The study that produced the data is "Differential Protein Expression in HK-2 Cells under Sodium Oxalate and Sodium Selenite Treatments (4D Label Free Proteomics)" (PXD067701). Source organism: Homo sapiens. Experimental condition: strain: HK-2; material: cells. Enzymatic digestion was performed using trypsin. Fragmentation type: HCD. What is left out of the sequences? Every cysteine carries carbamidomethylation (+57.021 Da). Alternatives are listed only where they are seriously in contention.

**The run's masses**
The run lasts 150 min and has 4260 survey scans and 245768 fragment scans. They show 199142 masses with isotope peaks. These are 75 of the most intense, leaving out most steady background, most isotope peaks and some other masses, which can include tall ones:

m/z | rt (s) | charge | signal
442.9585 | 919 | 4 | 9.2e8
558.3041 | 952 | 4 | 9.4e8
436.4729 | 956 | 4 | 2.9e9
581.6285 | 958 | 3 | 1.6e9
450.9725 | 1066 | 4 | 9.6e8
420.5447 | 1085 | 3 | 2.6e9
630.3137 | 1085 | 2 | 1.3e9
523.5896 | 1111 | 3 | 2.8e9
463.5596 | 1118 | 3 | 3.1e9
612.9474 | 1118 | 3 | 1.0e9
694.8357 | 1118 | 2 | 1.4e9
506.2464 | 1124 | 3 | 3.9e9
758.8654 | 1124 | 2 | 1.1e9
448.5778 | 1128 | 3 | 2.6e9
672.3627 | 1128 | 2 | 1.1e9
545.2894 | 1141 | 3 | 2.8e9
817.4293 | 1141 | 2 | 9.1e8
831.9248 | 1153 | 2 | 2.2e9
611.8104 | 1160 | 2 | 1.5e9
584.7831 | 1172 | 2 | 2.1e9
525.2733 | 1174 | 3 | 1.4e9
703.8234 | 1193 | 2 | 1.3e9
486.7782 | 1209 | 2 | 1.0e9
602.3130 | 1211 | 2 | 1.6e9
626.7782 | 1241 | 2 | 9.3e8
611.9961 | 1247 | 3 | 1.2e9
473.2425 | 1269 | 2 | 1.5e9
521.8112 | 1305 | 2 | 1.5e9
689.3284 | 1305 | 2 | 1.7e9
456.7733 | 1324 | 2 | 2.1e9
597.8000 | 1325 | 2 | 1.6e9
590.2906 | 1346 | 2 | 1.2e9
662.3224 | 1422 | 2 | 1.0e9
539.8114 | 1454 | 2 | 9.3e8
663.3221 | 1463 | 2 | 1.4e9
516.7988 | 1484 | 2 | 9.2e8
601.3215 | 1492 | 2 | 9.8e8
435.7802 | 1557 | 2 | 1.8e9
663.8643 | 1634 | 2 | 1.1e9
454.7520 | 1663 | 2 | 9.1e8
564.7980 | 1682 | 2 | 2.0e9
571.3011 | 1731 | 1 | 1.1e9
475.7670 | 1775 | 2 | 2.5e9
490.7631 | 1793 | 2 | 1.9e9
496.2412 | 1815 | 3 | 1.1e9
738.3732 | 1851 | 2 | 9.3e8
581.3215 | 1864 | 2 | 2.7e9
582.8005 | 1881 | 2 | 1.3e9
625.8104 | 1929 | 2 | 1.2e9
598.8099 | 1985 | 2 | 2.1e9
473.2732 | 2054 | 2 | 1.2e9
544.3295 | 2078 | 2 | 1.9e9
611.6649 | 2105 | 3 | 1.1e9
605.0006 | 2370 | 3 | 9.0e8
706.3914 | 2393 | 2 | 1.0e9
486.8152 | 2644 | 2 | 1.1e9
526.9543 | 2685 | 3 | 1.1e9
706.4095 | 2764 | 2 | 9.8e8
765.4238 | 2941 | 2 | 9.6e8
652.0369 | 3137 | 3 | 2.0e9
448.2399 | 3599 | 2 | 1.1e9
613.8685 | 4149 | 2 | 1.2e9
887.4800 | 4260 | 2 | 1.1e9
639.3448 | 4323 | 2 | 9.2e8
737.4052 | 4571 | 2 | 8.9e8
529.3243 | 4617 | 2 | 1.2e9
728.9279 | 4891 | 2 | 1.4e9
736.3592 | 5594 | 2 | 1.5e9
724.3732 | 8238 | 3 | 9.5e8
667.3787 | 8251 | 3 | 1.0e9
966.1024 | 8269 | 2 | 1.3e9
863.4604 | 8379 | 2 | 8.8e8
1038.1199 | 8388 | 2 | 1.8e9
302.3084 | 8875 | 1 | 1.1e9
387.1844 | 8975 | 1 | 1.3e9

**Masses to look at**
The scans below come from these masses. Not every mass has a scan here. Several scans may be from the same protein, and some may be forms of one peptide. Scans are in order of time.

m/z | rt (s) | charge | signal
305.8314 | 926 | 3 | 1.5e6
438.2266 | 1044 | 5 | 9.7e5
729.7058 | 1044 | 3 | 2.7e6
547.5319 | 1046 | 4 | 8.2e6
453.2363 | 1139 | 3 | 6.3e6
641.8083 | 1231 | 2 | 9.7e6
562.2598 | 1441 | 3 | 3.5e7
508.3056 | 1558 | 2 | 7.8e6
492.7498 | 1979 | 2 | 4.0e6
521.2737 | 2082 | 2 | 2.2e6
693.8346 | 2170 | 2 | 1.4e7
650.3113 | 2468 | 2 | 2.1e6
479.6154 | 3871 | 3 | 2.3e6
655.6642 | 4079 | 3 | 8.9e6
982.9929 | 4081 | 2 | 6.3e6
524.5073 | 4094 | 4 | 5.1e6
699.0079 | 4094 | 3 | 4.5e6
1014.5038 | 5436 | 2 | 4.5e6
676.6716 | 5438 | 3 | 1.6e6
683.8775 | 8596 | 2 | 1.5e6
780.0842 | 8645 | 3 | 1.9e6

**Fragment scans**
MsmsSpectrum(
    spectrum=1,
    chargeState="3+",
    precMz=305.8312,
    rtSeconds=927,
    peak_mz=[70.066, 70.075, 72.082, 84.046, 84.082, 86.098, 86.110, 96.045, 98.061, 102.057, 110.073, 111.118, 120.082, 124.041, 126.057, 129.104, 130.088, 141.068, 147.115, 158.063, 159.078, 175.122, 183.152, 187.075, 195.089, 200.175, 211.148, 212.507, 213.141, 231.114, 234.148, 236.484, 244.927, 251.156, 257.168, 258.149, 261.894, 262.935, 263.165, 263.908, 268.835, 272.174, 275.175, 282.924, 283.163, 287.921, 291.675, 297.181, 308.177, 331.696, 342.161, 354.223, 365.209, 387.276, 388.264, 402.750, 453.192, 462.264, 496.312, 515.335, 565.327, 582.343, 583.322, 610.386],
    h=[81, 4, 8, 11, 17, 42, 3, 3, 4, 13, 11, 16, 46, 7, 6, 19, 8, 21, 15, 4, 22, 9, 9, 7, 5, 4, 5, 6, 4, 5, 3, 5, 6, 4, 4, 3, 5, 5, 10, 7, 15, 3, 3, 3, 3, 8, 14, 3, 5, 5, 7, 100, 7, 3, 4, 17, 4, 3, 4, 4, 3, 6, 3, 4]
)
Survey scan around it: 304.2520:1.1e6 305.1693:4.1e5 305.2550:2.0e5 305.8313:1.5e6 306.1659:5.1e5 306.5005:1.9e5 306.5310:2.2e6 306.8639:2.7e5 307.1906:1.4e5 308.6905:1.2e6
Fragment annotation: 147.115 -> y1; 275.175 -> y2; 388.264 -> y3; 263.165 -> y4^2+; 582.343 -> y5; 291.675 -> y5^2+; 365.209 -> y6^2+; 187.075 -> b2; 129.104 -> y1-H2O; 130.088 -> y1-NH3; 258.149 -> y2-NH3; 565.327 -> y5-NH3; 283.163 -> y5-NH3^2+; 159.078 -> a2; 308.177 -> internal GHI; 342.161 -> internal FGH; 84.046 -> immonium E-H2O; 84.082 -> immonium K-NH3; 86.098 -> immonium L/I; 102.057 -> immonium E; 110.073 -> immonium H; 120.082 -> immonium F
Top hit: GEFGHIQK
Confidence: 0.85
Could also be: none found
From: CCHC-type zinc finger nucleic acid binding protein (CNBP, P62633)

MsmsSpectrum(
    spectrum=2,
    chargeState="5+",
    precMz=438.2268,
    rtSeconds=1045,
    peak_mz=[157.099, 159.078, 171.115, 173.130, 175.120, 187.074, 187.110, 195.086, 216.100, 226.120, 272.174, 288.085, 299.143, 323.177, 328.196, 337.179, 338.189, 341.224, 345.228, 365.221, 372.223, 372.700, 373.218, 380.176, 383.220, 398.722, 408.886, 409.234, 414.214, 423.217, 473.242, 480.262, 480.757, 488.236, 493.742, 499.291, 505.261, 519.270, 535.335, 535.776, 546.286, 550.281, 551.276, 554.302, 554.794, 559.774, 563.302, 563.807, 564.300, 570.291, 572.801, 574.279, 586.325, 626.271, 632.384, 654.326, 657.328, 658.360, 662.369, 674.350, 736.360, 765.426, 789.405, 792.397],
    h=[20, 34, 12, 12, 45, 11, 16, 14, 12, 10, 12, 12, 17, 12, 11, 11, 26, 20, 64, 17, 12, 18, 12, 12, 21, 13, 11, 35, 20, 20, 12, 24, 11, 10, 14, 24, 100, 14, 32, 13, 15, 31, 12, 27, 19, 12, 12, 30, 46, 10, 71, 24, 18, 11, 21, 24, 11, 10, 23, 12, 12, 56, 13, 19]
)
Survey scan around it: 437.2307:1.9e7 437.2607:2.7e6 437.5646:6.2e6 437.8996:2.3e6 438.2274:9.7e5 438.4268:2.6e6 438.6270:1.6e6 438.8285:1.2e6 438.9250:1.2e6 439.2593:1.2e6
Fragment annotation: 175.120 -> y1; 345.228 -> y3; 505.261 -> y4; 171.115 -> b2; 574.279 -> b5; 337.179 -> b6^2+; 372.700 -> b7^2+; 423.217 -> b8^2+; 792.397 -> b15^2+; 328.196 -> y3-NH3; 488.236 -> y4-NH3; 414.214 -> b8-H2O^2+; 546.286 -> a5
Top hit: VAEHHVATLSGHSQEVCGLR
Confidence: 0.90
Could also be: none found
From: Cell division cycle protein 20 homolog (CDC20, Q12834)

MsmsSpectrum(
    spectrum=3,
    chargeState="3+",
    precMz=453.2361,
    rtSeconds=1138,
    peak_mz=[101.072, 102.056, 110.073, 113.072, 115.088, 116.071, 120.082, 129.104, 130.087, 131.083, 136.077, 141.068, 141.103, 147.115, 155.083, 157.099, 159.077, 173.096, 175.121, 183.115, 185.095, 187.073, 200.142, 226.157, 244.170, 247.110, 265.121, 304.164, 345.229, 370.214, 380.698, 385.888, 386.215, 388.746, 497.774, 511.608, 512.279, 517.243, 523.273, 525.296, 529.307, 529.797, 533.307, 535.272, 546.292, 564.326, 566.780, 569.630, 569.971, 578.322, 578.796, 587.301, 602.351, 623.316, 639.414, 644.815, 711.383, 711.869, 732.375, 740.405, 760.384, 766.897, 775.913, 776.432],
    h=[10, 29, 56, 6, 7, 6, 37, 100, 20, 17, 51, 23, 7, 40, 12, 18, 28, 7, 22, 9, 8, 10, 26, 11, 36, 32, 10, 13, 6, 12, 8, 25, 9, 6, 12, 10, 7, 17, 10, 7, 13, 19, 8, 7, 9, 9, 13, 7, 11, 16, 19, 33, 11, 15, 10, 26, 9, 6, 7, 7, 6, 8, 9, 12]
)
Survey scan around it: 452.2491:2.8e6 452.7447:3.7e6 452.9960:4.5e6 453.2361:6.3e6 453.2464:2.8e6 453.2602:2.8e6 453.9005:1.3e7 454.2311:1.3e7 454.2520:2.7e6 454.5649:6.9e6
Fragment annotation: 147.115 -> y1; 602.351 -> y6; 370.214 -> y7^2+; 497.774 -> y10^2+; 129.104 -> y1-H2O; 130.087 -> y1-NH3; 102.056 -> a1; 265.121 -> a2; 110.073 -> immonium H; 136.077 -> immonium Y
Top hit: EYASPAHAVDAVK
Confidence: 0.55
Could also be: none found
From: Eukaryotic translation initiation factor 3 subunit B (EIF3B, P55884), if the peptide is right

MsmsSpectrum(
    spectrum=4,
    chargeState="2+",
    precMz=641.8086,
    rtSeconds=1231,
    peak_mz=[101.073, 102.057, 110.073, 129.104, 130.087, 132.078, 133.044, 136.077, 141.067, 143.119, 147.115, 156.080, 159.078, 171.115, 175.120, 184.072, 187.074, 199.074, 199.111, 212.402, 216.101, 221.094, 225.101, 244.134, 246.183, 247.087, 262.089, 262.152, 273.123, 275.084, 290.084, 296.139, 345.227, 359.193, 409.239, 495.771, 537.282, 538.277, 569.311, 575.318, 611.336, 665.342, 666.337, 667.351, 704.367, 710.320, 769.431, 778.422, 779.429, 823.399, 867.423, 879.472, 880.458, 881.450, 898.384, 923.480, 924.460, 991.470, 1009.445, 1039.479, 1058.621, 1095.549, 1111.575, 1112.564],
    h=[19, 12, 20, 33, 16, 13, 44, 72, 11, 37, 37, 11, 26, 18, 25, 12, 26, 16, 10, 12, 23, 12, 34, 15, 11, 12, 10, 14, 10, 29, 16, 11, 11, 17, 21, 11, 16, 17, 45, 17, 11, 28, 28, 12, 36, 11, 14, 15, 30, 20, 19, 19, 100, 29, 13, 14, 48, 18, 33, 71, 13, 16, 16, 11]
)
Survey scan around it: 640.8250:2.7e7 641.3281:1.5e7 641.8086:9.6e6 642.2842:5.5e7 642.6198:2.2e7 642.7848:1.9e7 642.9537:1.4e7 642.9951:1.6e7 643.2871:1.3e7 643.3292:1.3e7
Fragment annotation: 175.120 -> y1; 345.227 -> y3; 575.318 -> y5; 704.367 -> y6; 867.423 -> y7; 924.460 -> y8; 1039.479 -> y9; 244.134 -> b3; 102.057 -> immonium E; 136.077 -> immonium Y
Top hit: SGVDGYETEGIR
Confidence: 0.99
Could also be: none found
From: DNA replication licensing factor MCM6 (MCM6, Q14566)

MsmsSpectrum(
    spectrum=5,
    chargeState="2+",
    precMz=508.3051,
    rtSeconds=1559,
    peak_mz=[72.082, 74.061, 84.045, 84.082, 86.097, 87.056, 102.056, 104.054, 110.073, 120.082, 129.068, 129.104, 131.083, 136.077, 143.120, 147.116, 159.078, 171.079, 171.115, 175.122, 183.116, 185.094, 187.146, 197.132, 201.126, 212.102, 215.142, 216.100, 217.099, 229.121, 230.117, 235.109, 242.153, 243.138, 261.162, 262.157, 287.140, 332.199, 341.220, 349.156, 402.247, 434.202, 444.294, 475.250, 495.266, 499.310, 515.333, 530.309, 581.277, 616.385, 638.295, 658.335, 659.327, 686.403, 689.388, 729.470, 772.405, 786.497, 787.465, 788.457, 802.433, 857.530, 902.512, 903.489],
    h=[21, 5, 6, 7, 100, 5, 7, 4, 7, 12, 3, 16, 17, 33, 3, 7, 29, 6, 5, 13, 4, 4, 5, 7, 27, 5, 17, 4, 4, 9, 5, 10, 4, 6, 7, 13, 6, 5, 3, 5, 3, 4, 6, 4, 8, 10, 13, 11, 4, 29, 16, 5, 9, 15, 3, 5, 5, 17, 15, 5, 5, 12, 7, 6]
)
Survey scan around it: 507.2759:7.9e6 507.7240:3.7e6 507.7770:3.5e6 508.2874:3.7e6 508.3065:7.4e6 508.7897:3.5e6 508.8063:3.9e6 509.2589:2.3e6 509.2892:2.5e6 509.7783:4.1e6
Fragment annotation: 175.122 -> y1; 444.294 -> y4; 515.333 -> y5; 616.385 -> y6; 729.470 -> y7; 786.497 -> y8; 857.530 -> y9; 159.078 -> b2; 230.117 -> b3; 287.140 -> b4; 212.102 -> b3-H2O; 131.083 -> a2; 129.068 -> internal AG; 143.120 -> internal GL-CO; 171.115 -> internal GL; 187.146 -> internal LT-CO; 197.132 -> internal LT-H2O; 215.142 -> internal LT; 242.153 -> internal AGL; 341.220 -> internal AAVV; 72.082 -> immonium V; 74.061 -> immonium T; 86.097 -> immonium L/I
Top hit: SAAGLTAAVVR
Confidence: 0.99
Could also be: none found
From: DNA replication licensing factor MCM6 (MCM6, Q14566)

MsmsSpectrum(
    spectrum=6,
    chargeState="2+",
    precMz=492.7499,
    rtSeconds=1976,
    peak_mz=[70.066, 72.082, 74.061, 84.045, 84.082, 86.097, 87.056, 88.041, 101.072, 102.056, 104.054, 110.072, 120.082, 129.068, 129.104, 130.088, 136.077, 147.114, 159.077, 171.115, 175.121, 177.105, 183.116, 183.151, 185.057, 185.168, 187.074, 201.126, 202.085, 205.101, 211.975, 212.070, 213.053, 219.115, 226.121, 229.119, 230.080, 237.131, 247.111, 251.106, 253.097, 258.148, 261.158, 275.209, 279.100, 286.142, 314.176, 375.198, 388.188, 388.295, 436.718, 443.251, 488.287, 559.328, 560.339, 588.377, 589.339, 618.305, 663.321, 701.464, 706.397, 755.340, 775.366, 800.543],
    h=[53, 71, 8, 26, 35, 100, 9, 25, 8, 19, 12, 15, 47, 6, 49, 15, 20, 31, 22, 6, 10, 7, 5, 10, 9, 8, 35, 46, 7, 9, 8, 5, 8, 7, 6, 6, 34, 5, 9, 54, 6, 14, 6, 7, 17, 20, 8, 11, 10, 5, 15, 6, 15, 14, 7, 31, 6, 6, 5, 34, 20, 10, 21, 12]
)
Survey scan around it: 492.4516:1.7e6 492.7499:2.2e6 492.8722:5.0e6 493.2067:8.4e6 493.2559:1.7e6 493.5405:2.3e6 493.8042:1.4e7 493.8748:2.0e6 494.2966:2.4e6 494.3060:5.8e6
Fragment annotation: 147.114 -> y1; 261.158 -> y2; 375.198 -> y4; 488.287 -> y5; 559.328 -> y6; 706.397 -> y7; 279.100 -> b2; 129.104 -> y1-H2O; 130.088 -> y1-NH3; 88.041 -> a1; 251.106 -> a2; 84.082 -> immonium K-NH3; 86.097 -> immonium L/I; 87.056 -> immonium N; 120.082 -> immonium F; 136.077 -> immonium Y
Top hit: DYFALGGNK
Confidence: 0.90
Could also be: none found
From: Borealin (CDCA8, Q53HL2)

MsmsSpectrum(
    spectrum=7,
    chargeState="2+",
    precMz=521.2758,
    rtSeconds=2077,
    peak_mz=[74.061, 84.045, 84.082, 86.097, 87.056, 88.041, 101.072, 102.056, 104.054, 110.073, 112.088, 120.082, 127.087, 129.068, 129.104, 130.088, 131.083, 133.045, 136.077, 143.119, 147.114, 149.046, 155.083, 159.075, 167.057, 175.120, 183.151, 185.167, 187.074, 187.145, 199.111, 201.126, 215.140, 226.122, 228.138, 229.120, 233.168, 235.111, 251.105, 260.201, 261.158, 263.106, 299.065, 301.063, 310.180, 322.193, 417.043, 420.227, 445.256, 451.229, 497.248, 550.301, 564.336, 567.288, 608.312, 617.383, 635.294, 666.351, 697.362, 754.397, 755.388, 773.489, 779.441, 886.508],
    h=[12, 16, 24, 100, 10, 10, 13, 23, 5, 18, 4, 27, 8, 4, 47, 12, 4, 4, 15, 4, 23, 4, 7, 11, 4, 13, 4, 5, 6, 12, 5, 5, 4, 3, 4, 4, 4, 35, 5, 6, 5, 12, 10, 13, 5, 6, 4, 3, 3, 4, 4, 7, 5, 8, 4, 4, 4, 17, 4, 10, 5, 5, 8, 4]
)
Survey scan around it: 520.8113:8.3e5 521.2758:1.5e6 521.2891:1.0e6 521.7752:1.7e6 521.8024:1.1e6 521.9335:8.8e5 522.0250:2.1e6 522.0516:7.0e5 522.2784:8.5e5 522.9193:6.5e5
Fragment annotation: 147.114 -> y1; 310.180 -> y2; 567.288 -> y4; 666.351 -> y5; 779.441 -> y6; 263.106 -> b2; 129.104 -> y1-H2O; 130.088 -> y1-NH3; 420.227 -> y3-H2O; 88.041 -> a1; 235.111 -> a2; 201.126 -> internal VE-CO; 229.120 -> internal VE; 84.045 -> immonium E-H2O; 84.082 -> immonium K-NH3; 86.097 -> immonium L/I; 101.072 -> immonium Q; 102.056 -> immonium E; 120.082 -> immonium F; 136.077 -> immonium Y
Top hit: DFIVEQYK
Confidence: 0.99
Could also be: none found
From: DNA replication licensing factor MCM6 (MCM6, Q14566)

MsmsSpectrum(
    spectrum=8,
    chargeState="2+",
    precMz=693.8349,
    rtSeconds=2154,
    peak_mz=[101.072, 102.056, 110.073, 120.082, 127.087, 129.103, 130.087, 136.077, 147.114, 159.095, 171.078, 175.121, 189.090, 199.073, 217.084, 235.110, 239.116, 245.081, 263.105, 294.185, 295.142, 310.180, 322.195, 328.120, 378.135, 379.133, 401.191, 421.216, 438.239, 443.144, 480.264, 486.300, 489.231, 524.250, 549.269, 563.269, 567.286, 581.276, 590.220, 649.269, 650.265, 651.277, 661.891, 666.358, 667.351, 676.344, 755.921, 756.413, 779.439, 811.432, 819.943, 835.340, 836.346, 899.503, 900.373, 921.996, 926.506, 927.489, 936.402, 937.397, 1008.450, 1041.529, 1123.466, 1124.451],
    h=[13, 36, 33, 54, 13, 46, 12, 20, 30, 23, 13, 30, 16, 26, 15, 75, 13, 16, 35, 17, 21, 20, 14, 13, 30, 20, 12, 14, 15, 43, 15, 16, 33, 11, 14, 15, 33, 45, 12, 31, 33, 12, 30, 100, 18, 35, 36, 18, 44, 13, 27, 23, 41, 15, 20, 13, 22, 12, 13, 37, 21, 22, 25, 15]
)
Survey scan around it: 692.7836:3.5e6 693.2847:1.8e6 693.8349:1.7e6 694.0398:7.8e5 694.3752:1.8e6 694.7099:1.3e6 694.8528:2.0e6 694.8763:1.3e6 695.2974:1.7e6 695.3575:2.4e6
Against scan 7, the neutral mass is about 345.12 Da heavier. The peaks in common include scan 7's y1, y2, y4, y5 and y6.
Fragment annotation: 147.114 -> y1; 310.180 -> y2; 438.239 -> y3; 567.286 -> y4; 666.358 -> y5; 779.439 -> y6; 926.506 -> y7; 1041.529 -> y8; 217.084 -> b2; 129.103 -> y1-H2O; 130.087 -> y1-NH3; 421.216 -> y3-NH3; 549.269 -> y4-H2O; 199.073 -> b2-H2O; 328.120 -> b3-H2O; 443.144 -> b4-H2O; 590.220 -> b5-H2O; 102.056 -> a1; 189.090 -> a2; 101.072 -> immonium Q; 120.082 -> immonium F; 136.077 -> immonium Y
Top hit: ESEDFIVEQYK
Confidence: 0.99
Could also be: none found
From: DNA replication licensing factor MCM6 (MCM6, Q14566)

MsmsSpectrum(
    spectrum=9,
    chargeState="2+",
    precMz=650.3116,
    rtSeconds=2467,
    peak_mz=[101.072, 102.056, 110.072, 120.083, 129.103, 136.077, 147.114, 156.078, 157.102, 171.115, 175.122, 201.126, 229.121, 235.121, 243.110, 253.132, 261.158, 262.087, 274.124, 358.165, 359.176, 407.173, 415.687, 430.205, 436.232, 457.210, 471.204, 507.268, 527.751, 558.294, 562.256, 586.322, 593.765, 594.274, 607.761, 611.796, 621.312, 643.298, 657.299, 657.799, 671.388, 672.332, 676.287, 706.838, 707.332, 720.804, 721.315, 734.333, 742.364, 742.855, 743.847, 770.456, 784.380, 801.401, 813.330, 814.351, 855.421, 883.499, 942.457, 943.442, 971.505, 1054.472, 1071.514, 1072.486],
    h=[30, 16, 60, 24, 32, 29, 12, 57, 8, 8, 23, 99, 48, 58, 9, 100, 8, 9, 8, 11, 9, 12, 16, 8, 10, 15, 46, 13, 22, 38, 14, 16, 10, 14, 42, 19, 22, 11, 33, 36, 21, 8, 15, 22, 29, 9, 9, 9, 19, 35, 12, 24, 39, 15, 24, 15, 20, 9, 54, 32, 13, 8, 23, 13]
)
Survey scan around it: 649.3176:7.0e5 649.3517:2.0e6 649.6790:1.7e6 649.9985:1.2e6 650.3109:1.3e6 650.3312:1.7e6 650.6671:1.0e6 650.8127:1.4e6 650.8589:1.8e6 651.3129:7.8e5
Fragment annotation: 175.122 -> y1; 436.232 -> y3; 507.268 -> y4; 621.312 -> y5; 784.380 -> y6; 855.421 -> y7; 942.457 -> y8; 1071.514 -> y9; 229.121 -> b2; 358.165 -> b3; 1054.472 -> y9-NH3; 201.126 -> a2; 102.056 -> immonium E; 120.083 -> immonium F; 136.077 -> immonium Y
Top hit: DLESAYNAFNR
Confidence: 0.99
Could also be: none found
From: Vacuolar protein sorting-associated protein 28 homolog (VPS28, Q9UK41)

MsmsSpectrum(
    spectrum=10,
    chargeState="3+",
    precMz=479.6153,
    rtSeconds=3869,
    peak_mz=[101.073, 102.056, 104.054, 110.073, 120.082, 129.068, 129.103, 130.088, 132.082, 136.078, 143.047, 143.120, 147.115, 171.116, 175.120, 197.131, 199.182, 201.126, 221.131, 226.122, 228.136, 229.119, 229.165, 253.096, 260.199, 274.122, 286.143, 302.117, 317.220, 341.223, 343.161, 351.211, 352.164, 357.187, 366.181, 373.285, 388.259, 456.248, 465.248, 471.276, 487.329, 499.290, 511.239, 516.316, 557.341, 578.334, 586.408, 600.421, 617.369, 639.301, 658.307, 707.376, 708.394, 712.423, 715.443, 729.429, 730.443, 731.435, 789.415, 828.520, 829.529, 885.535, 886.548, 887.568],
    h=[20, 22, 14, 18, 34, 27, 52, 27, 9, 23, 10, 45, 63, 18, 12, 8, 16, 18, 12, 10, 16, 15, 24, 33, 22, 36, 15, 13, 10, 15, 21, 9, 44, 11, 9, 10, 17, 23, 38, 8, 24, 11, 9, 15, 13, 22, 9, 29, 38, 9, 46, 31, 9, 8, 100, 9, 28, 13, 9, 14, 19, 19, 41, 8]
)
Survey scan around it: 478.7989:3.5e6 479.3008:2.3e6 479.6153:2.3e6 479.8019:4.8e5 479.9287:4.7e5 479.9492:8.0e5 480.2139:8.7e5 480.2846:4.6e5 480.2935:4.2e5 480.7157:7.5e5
Fragment annotation: 147.115 -> y1; 260.199 -> y2; 317.220 -> y3; 388.259 -> y4; 516.316 -> y5; 617.369 -> y6; 730.443 -> y7; 253.096 -> b2; 352.164 -> b3; 465.248 -> b4; 578.334 -> b5; 707.376 -> b6; 129.103 -> y1-H2O; 130.088 -> y1-NH3; 499.290 -> y5-NH3; 101.073 -> immonium Q; 102.056 -> immonium E; 110.073 -> immonium H
Top hit: DHVLIELTQAGLK
Confidence: 0.99
Could also be: none found
From: DNA replication licensing factor MCM6 (MCM6, Q14566)

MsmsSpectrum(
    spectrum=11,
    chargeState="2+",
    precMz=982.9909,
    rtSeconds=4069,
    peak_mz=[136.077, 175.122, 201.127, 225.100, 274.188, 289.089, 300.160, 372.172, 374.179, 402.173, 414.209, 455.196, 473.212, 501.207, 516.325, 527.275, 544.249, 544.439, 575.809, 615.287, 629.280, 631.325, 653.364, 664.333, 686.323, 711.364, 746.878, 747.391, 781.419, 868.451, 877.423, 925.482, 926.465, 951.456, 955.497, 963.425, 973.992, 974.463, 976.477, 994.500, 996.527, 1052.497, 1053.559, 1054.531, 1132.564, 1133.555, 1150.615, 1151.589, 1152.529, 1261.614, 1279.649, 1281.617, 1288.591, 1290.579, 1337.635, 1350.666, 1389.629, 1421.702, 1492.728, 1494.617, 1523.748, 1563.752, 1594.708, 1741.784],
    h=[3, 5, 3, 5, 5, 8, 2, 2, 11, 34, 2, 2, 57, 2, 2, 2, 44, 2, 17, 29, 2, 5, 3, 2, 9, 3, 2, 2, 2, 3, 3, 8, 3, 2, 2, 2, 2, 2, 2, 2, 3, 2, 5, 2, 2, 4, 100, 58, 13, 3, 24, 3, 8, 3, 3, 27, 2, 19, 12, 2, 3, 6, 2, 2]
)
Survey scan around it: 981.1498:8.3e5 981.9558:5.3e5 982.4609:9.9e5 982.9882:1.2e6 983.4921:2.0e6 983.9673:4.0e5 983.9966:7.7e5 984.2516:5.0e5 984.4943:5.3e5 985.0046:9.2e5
Fragment annotation: 175.122 -> y1; 274.188 -> y2; 516.325 -> y4; 653.364 -> y5; 781.419 -> y6; 868.451 -> y7; 925.482 -> y8; 996.527 -> y9; 1053.559 -> y10; 527.275 -> y10^2+; 1150.615 -> y11; 575.809 -> y11^2+; 1279.649 -> y12; 1350.666 -> y13; 1421.702 -> y14; 711.364 -> y14^2+; 1492.728 -> y15; 746.878 -> y15^2+; 289.089 -> b2; 402.173 -> b3; 473.212 -> b4; 544.249 -> b5; 615.287 -> b6; 686.323 -> b7; 1132.564 -> y11-H2O; 1133.555 -> y11-NH3; 1261.614 -> y12-H2O; 631.325 -> y12-H2O^2+; 455.196 -> b4-H2O; 374.179 -> a3; 973.992 -> p-H2O^2+; 974.463 -> p-NH3^2+
Top hit: [Acetyl]-MDLAAAAEPGAGSQHLEVR
Confidence: 0.99
Could also be: none found
From: DNA replication licensing factor MCM6 (MCM6, Q14566)

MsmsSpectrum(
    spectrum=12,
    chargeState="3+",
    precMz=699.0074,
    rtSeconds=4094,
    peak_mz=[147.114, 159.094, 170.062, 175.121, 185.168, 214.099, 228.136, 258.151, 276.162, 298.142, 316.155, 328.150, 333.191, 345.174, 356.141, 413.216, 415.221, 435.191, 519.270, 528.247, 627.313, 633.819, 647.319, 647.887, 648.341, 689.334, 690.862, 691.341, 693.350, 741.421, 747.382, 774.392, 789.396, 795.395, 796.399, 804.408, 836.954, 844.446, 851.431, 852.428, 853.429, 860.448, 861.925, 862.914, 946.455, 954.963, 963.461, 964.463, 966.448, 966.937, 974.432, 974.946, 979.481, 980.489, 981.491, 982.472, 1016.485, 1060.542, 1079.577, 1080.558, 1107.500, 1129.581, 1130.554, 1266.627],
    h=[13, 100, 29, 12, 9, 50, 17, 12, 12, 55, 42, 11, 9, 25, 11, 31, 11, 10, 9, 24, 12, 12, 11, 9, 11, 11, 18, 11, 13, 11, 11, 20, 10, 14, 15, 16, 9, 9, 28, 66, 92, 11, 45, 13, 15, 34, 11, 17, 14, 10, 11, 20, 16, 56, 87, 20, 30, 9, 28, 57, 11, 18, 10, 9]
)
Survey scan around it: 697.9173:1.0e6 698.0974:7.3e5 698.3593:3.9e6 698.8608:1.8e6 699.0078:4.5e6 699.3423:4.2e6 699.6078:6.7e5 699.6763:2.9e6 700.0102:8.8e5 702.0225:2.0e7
Fragment annotation: 147.114 -> y1; 276.162 -> y2; 413.216 -> y3; 528.247 -> y4; 627.313 -> y5; 774.392 -> y6; 1016.485 -> y8; 1129.581 -> y9; 1266.627 -> y10; 633.819 -> y10^2+; 747.382 -> y12^2+; 804.408 -> y13^2+; 861.925 -> y14^2+; 954.963 -> y15^2+; 974.946 -> b15^2+; 258.151 -> y2-H2O; 795.395 -> y13-H2O^2+; 946.455 -> y15-NH3^2+; 966.448 -> b15-NH3^2+; 345.174 -> a2; 159.094 -> immonium W
Top hit: WWDNLNHLNQFVDHEK
Confidence: 0.99
Could also be: none found
From: Isopentenyl-diphosphate Delta-isomerase 1 (IDI1, Q13907)

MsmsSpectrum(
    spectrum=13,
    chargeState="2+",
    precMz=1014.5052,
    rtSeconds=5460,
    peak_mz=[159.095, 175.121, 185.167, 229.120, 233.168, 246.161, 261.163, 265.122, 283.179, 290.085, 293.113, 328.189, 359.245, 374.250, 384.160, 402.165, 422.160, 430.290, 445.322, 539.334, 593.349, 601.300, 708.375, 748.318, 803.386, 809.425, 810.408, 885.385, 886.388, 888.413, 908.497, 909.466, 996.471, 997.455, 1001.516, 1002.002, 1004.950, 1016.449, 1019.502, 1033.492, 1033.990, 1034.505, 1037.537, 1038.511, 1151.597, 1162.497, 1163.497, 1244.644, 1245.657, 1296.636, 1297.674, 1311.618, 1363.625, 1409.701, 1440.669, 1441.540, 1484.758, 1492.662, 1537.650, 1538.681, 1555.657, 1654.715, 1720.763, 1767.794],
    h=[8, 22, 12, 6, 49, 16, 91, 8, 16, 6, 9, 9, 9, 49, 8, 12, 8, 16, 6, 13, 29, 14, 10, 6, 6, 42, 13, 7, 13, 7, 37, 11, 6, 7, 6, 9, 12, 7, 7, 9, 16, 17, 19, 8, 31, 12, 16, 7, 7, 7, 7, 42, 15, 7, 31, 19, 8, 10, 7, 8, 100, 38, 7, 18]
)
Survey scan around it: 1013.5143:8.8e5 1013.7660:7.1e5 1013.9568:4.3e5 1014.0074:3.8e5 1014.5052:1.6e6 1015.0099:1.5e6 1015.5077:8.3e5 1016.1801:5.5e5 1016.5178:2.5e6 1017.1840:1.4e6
Fragment annotation: 175.121 -> y1; 246.161 -> y2; 359.245 -> y3; 593.349 -> y5; 708.375 -> y6; 809.425 -> y7; 908.497 -> y8; 1037.537 -> y9; 1151.597 -> y10; 1311.618 -> y11; 1440.669 -> y12; 261.163 -> b2; 374.250 -> b3; 1538.681 -> y13-NH3; 233.168 -> a2; 229.120 -> internal EV; 290.085 -> internal EC; 328.189 -> internal LVD
Top hit: FILVDECNEVTDYAIAR
Confidence: 0.99
Could also be: none found
From: DNA replication licensing factor MCM6 (MCM6, Q14566)

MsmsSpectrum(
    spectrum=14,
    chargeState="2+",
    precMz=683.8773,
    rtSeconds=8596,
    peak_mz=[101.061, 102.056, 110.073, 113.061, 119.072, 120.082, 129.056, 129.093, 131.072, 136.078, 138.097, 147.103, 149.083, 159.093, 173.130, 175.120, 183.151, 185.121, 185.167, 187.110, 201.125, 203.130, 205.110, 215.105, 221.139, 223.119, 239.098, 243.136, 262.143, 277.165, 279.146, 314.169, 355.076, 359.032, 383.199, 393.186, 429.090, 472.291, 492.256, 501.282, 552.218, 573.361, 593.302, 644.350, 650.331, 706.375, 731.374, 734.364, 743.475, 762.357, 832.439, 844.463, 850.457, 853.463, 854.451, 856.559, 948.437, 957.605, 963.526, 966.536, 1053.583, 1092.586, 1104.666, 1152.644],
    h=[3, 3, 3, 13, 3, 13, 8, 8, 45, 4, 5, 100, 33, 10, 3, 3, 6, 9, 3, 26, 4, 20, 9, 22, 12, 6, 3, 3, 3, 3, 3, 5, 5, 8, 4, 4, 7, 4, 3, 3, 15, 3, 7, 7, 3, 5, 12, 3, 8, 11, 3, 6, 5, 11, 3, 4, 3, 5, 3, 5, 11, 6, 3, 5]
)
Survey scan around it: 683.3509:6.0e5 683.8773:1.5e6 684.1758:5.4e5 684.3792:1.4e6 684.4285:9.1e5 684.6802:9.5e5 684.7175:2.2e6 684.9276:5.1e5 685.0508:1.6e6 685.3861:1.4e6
Fragment annotation: 262.143 -> y2; 393.186 -> y3; 492.256 -> y4; 593.302 -> y5; 706.375 -> y6; 853.463 -> y7; 966.536 -> y8; 1053.583 -> y9; 1152.644 -> y10; 215.105 -> b2; 314.169 -> b3; 383.199 -> b4-H2O; 187.110 -> a2; 120.082 -> immonium F
Top hit: DVVSLFITVMDK
Confidence: 0.99
Could also be: none found
From: Vacuolar protein sorting-associated protein 28 homolog (VPS28, Q9UK41)

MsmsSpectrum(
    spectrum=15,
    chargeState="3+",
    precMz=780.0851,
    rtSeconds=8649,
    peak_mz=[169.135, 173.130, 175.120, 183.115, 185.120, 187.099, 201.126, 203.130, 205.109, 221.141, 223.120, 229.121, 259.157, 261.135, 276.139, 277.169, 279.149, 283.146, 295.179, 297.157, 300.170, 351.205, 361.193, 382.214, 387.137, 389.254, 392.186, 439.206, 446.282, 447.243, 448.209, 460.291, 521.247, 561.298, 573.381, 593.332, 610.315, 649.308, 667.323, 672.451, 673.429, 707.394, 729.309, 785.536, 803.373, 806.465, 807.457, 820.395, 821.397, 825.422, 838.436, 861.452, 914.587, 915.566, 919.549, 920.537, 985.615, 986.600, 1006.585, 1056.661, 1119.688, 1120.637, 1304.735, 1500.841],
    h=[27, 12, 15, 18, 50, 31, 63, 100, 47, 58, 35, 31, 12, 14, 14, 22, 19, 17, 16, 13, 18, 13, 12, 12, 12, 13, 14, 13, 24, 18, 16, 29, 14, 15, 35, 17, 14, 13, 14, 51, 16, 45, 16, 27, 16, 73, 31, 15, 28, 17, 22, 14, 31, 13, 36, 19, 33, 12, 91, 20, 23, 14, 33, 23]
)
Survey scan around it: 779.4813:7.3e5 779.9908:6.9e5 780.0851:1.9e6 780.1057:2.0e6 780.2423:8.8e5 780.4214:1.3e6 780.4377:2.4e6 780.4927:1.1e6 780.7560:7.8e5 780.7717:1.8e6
Fragment annotation: 175.120 -> y1; 389.254 -> y3; 460.291 -> y4; 573.381 -> y5; 672.451 -> y6; 785.536 -> y7; 914.587 -> y8; 985.615 -> y9; 1056.661 -> y10; 201.126 -> b2; 825.422 -> b8; 183.115 -> b2-H2O; 173.130 -> a2; 361.193 -> internal GVFG; 387.137 -> internal PCE
Top hit: ISTGVFGYPCEAAAEIVLATLR
Confidence: 0.90
Could also be: none found
From: ADP-ribose glycohydrolase MACROD1 (MACROD1, Q9BQ69)

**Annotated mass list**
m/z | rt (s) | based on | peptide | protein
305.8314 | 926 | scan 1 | GEFGHIQK | CNBP
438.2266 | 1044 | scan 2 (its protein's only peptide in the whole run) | VAEHHVATLSGHSQEVCGLR | CDC20 (rests on one peptide)
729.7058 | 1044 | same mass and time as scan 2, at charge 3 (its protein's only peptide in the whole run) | VAEHHVATLSGHSQEVCGLR | CDC20 (rests on one peptide)
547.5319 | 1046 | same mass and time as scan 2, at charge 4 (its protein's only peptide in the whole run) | VAEHHVATLSGHSQEVCGLR | CDC20 (rests on one peptide)
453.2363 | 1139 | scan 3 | EYASPAHAVDAVK (uncertain) | EIF3B, if the peptide is right
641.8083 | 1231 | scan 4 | SGVDGYETEGIR | MCM6
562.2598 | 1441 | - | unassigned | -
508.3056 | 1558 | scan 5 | SAAGLTAAVVR | MCM6
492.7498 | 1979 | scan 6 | DYFALGGNK | CDCA8
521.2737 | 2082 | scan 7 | DFIVEQYK | MCM6
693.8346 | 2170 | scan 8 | ESEDFIVEQYK | MCM6
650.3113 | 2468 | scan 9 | DLESAYNAFNR | VPS28
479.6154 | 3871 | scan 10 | DHVLIELTQAGLK | MCM6
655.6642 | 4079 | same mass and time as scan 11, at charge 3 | [Acetyl]-MDLAAAAEPGAGSQHLEVR | MCM6
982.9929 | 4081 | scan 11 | [Acetyl]-MDLAAAAEPGAGSQHLEVR | MCM6
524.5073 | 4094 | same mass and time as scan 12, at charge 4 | WWDNLNHLNQFVDHEK | IDI1
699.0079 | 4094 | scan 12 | WWDNLNHLNQFVDHEK | IDI1
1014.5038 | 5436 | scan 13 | FILVDECNEVTDYAIAR | MCM6
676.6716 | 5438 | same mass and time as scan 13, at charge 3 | FILVDECNEVTDYAIAR | MCM6
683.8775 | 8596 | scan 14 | DVVSLFITVMDK | VPS28
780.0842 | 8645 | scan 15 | ISTGVFGYPCEAAAEIVLATLR | MACROD1

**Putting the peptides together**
- Scans 4, 5, 7, 8, 10, 11 and 13: 7 peptides of DNA replication licensing factor MCM6 (MCM6, Q14566). These scans cover residues 1-19, 271-282, 425-435, 534-550, 589-599 and 784-796 of its 821 residues.
- Scans 9 and 14: 2 peptides of Vacuolar protein sorting-associated protein 28 homolog (VPS28, Q9UK41). These scans cover residues 131-142 and 207-217 of its 221 residues.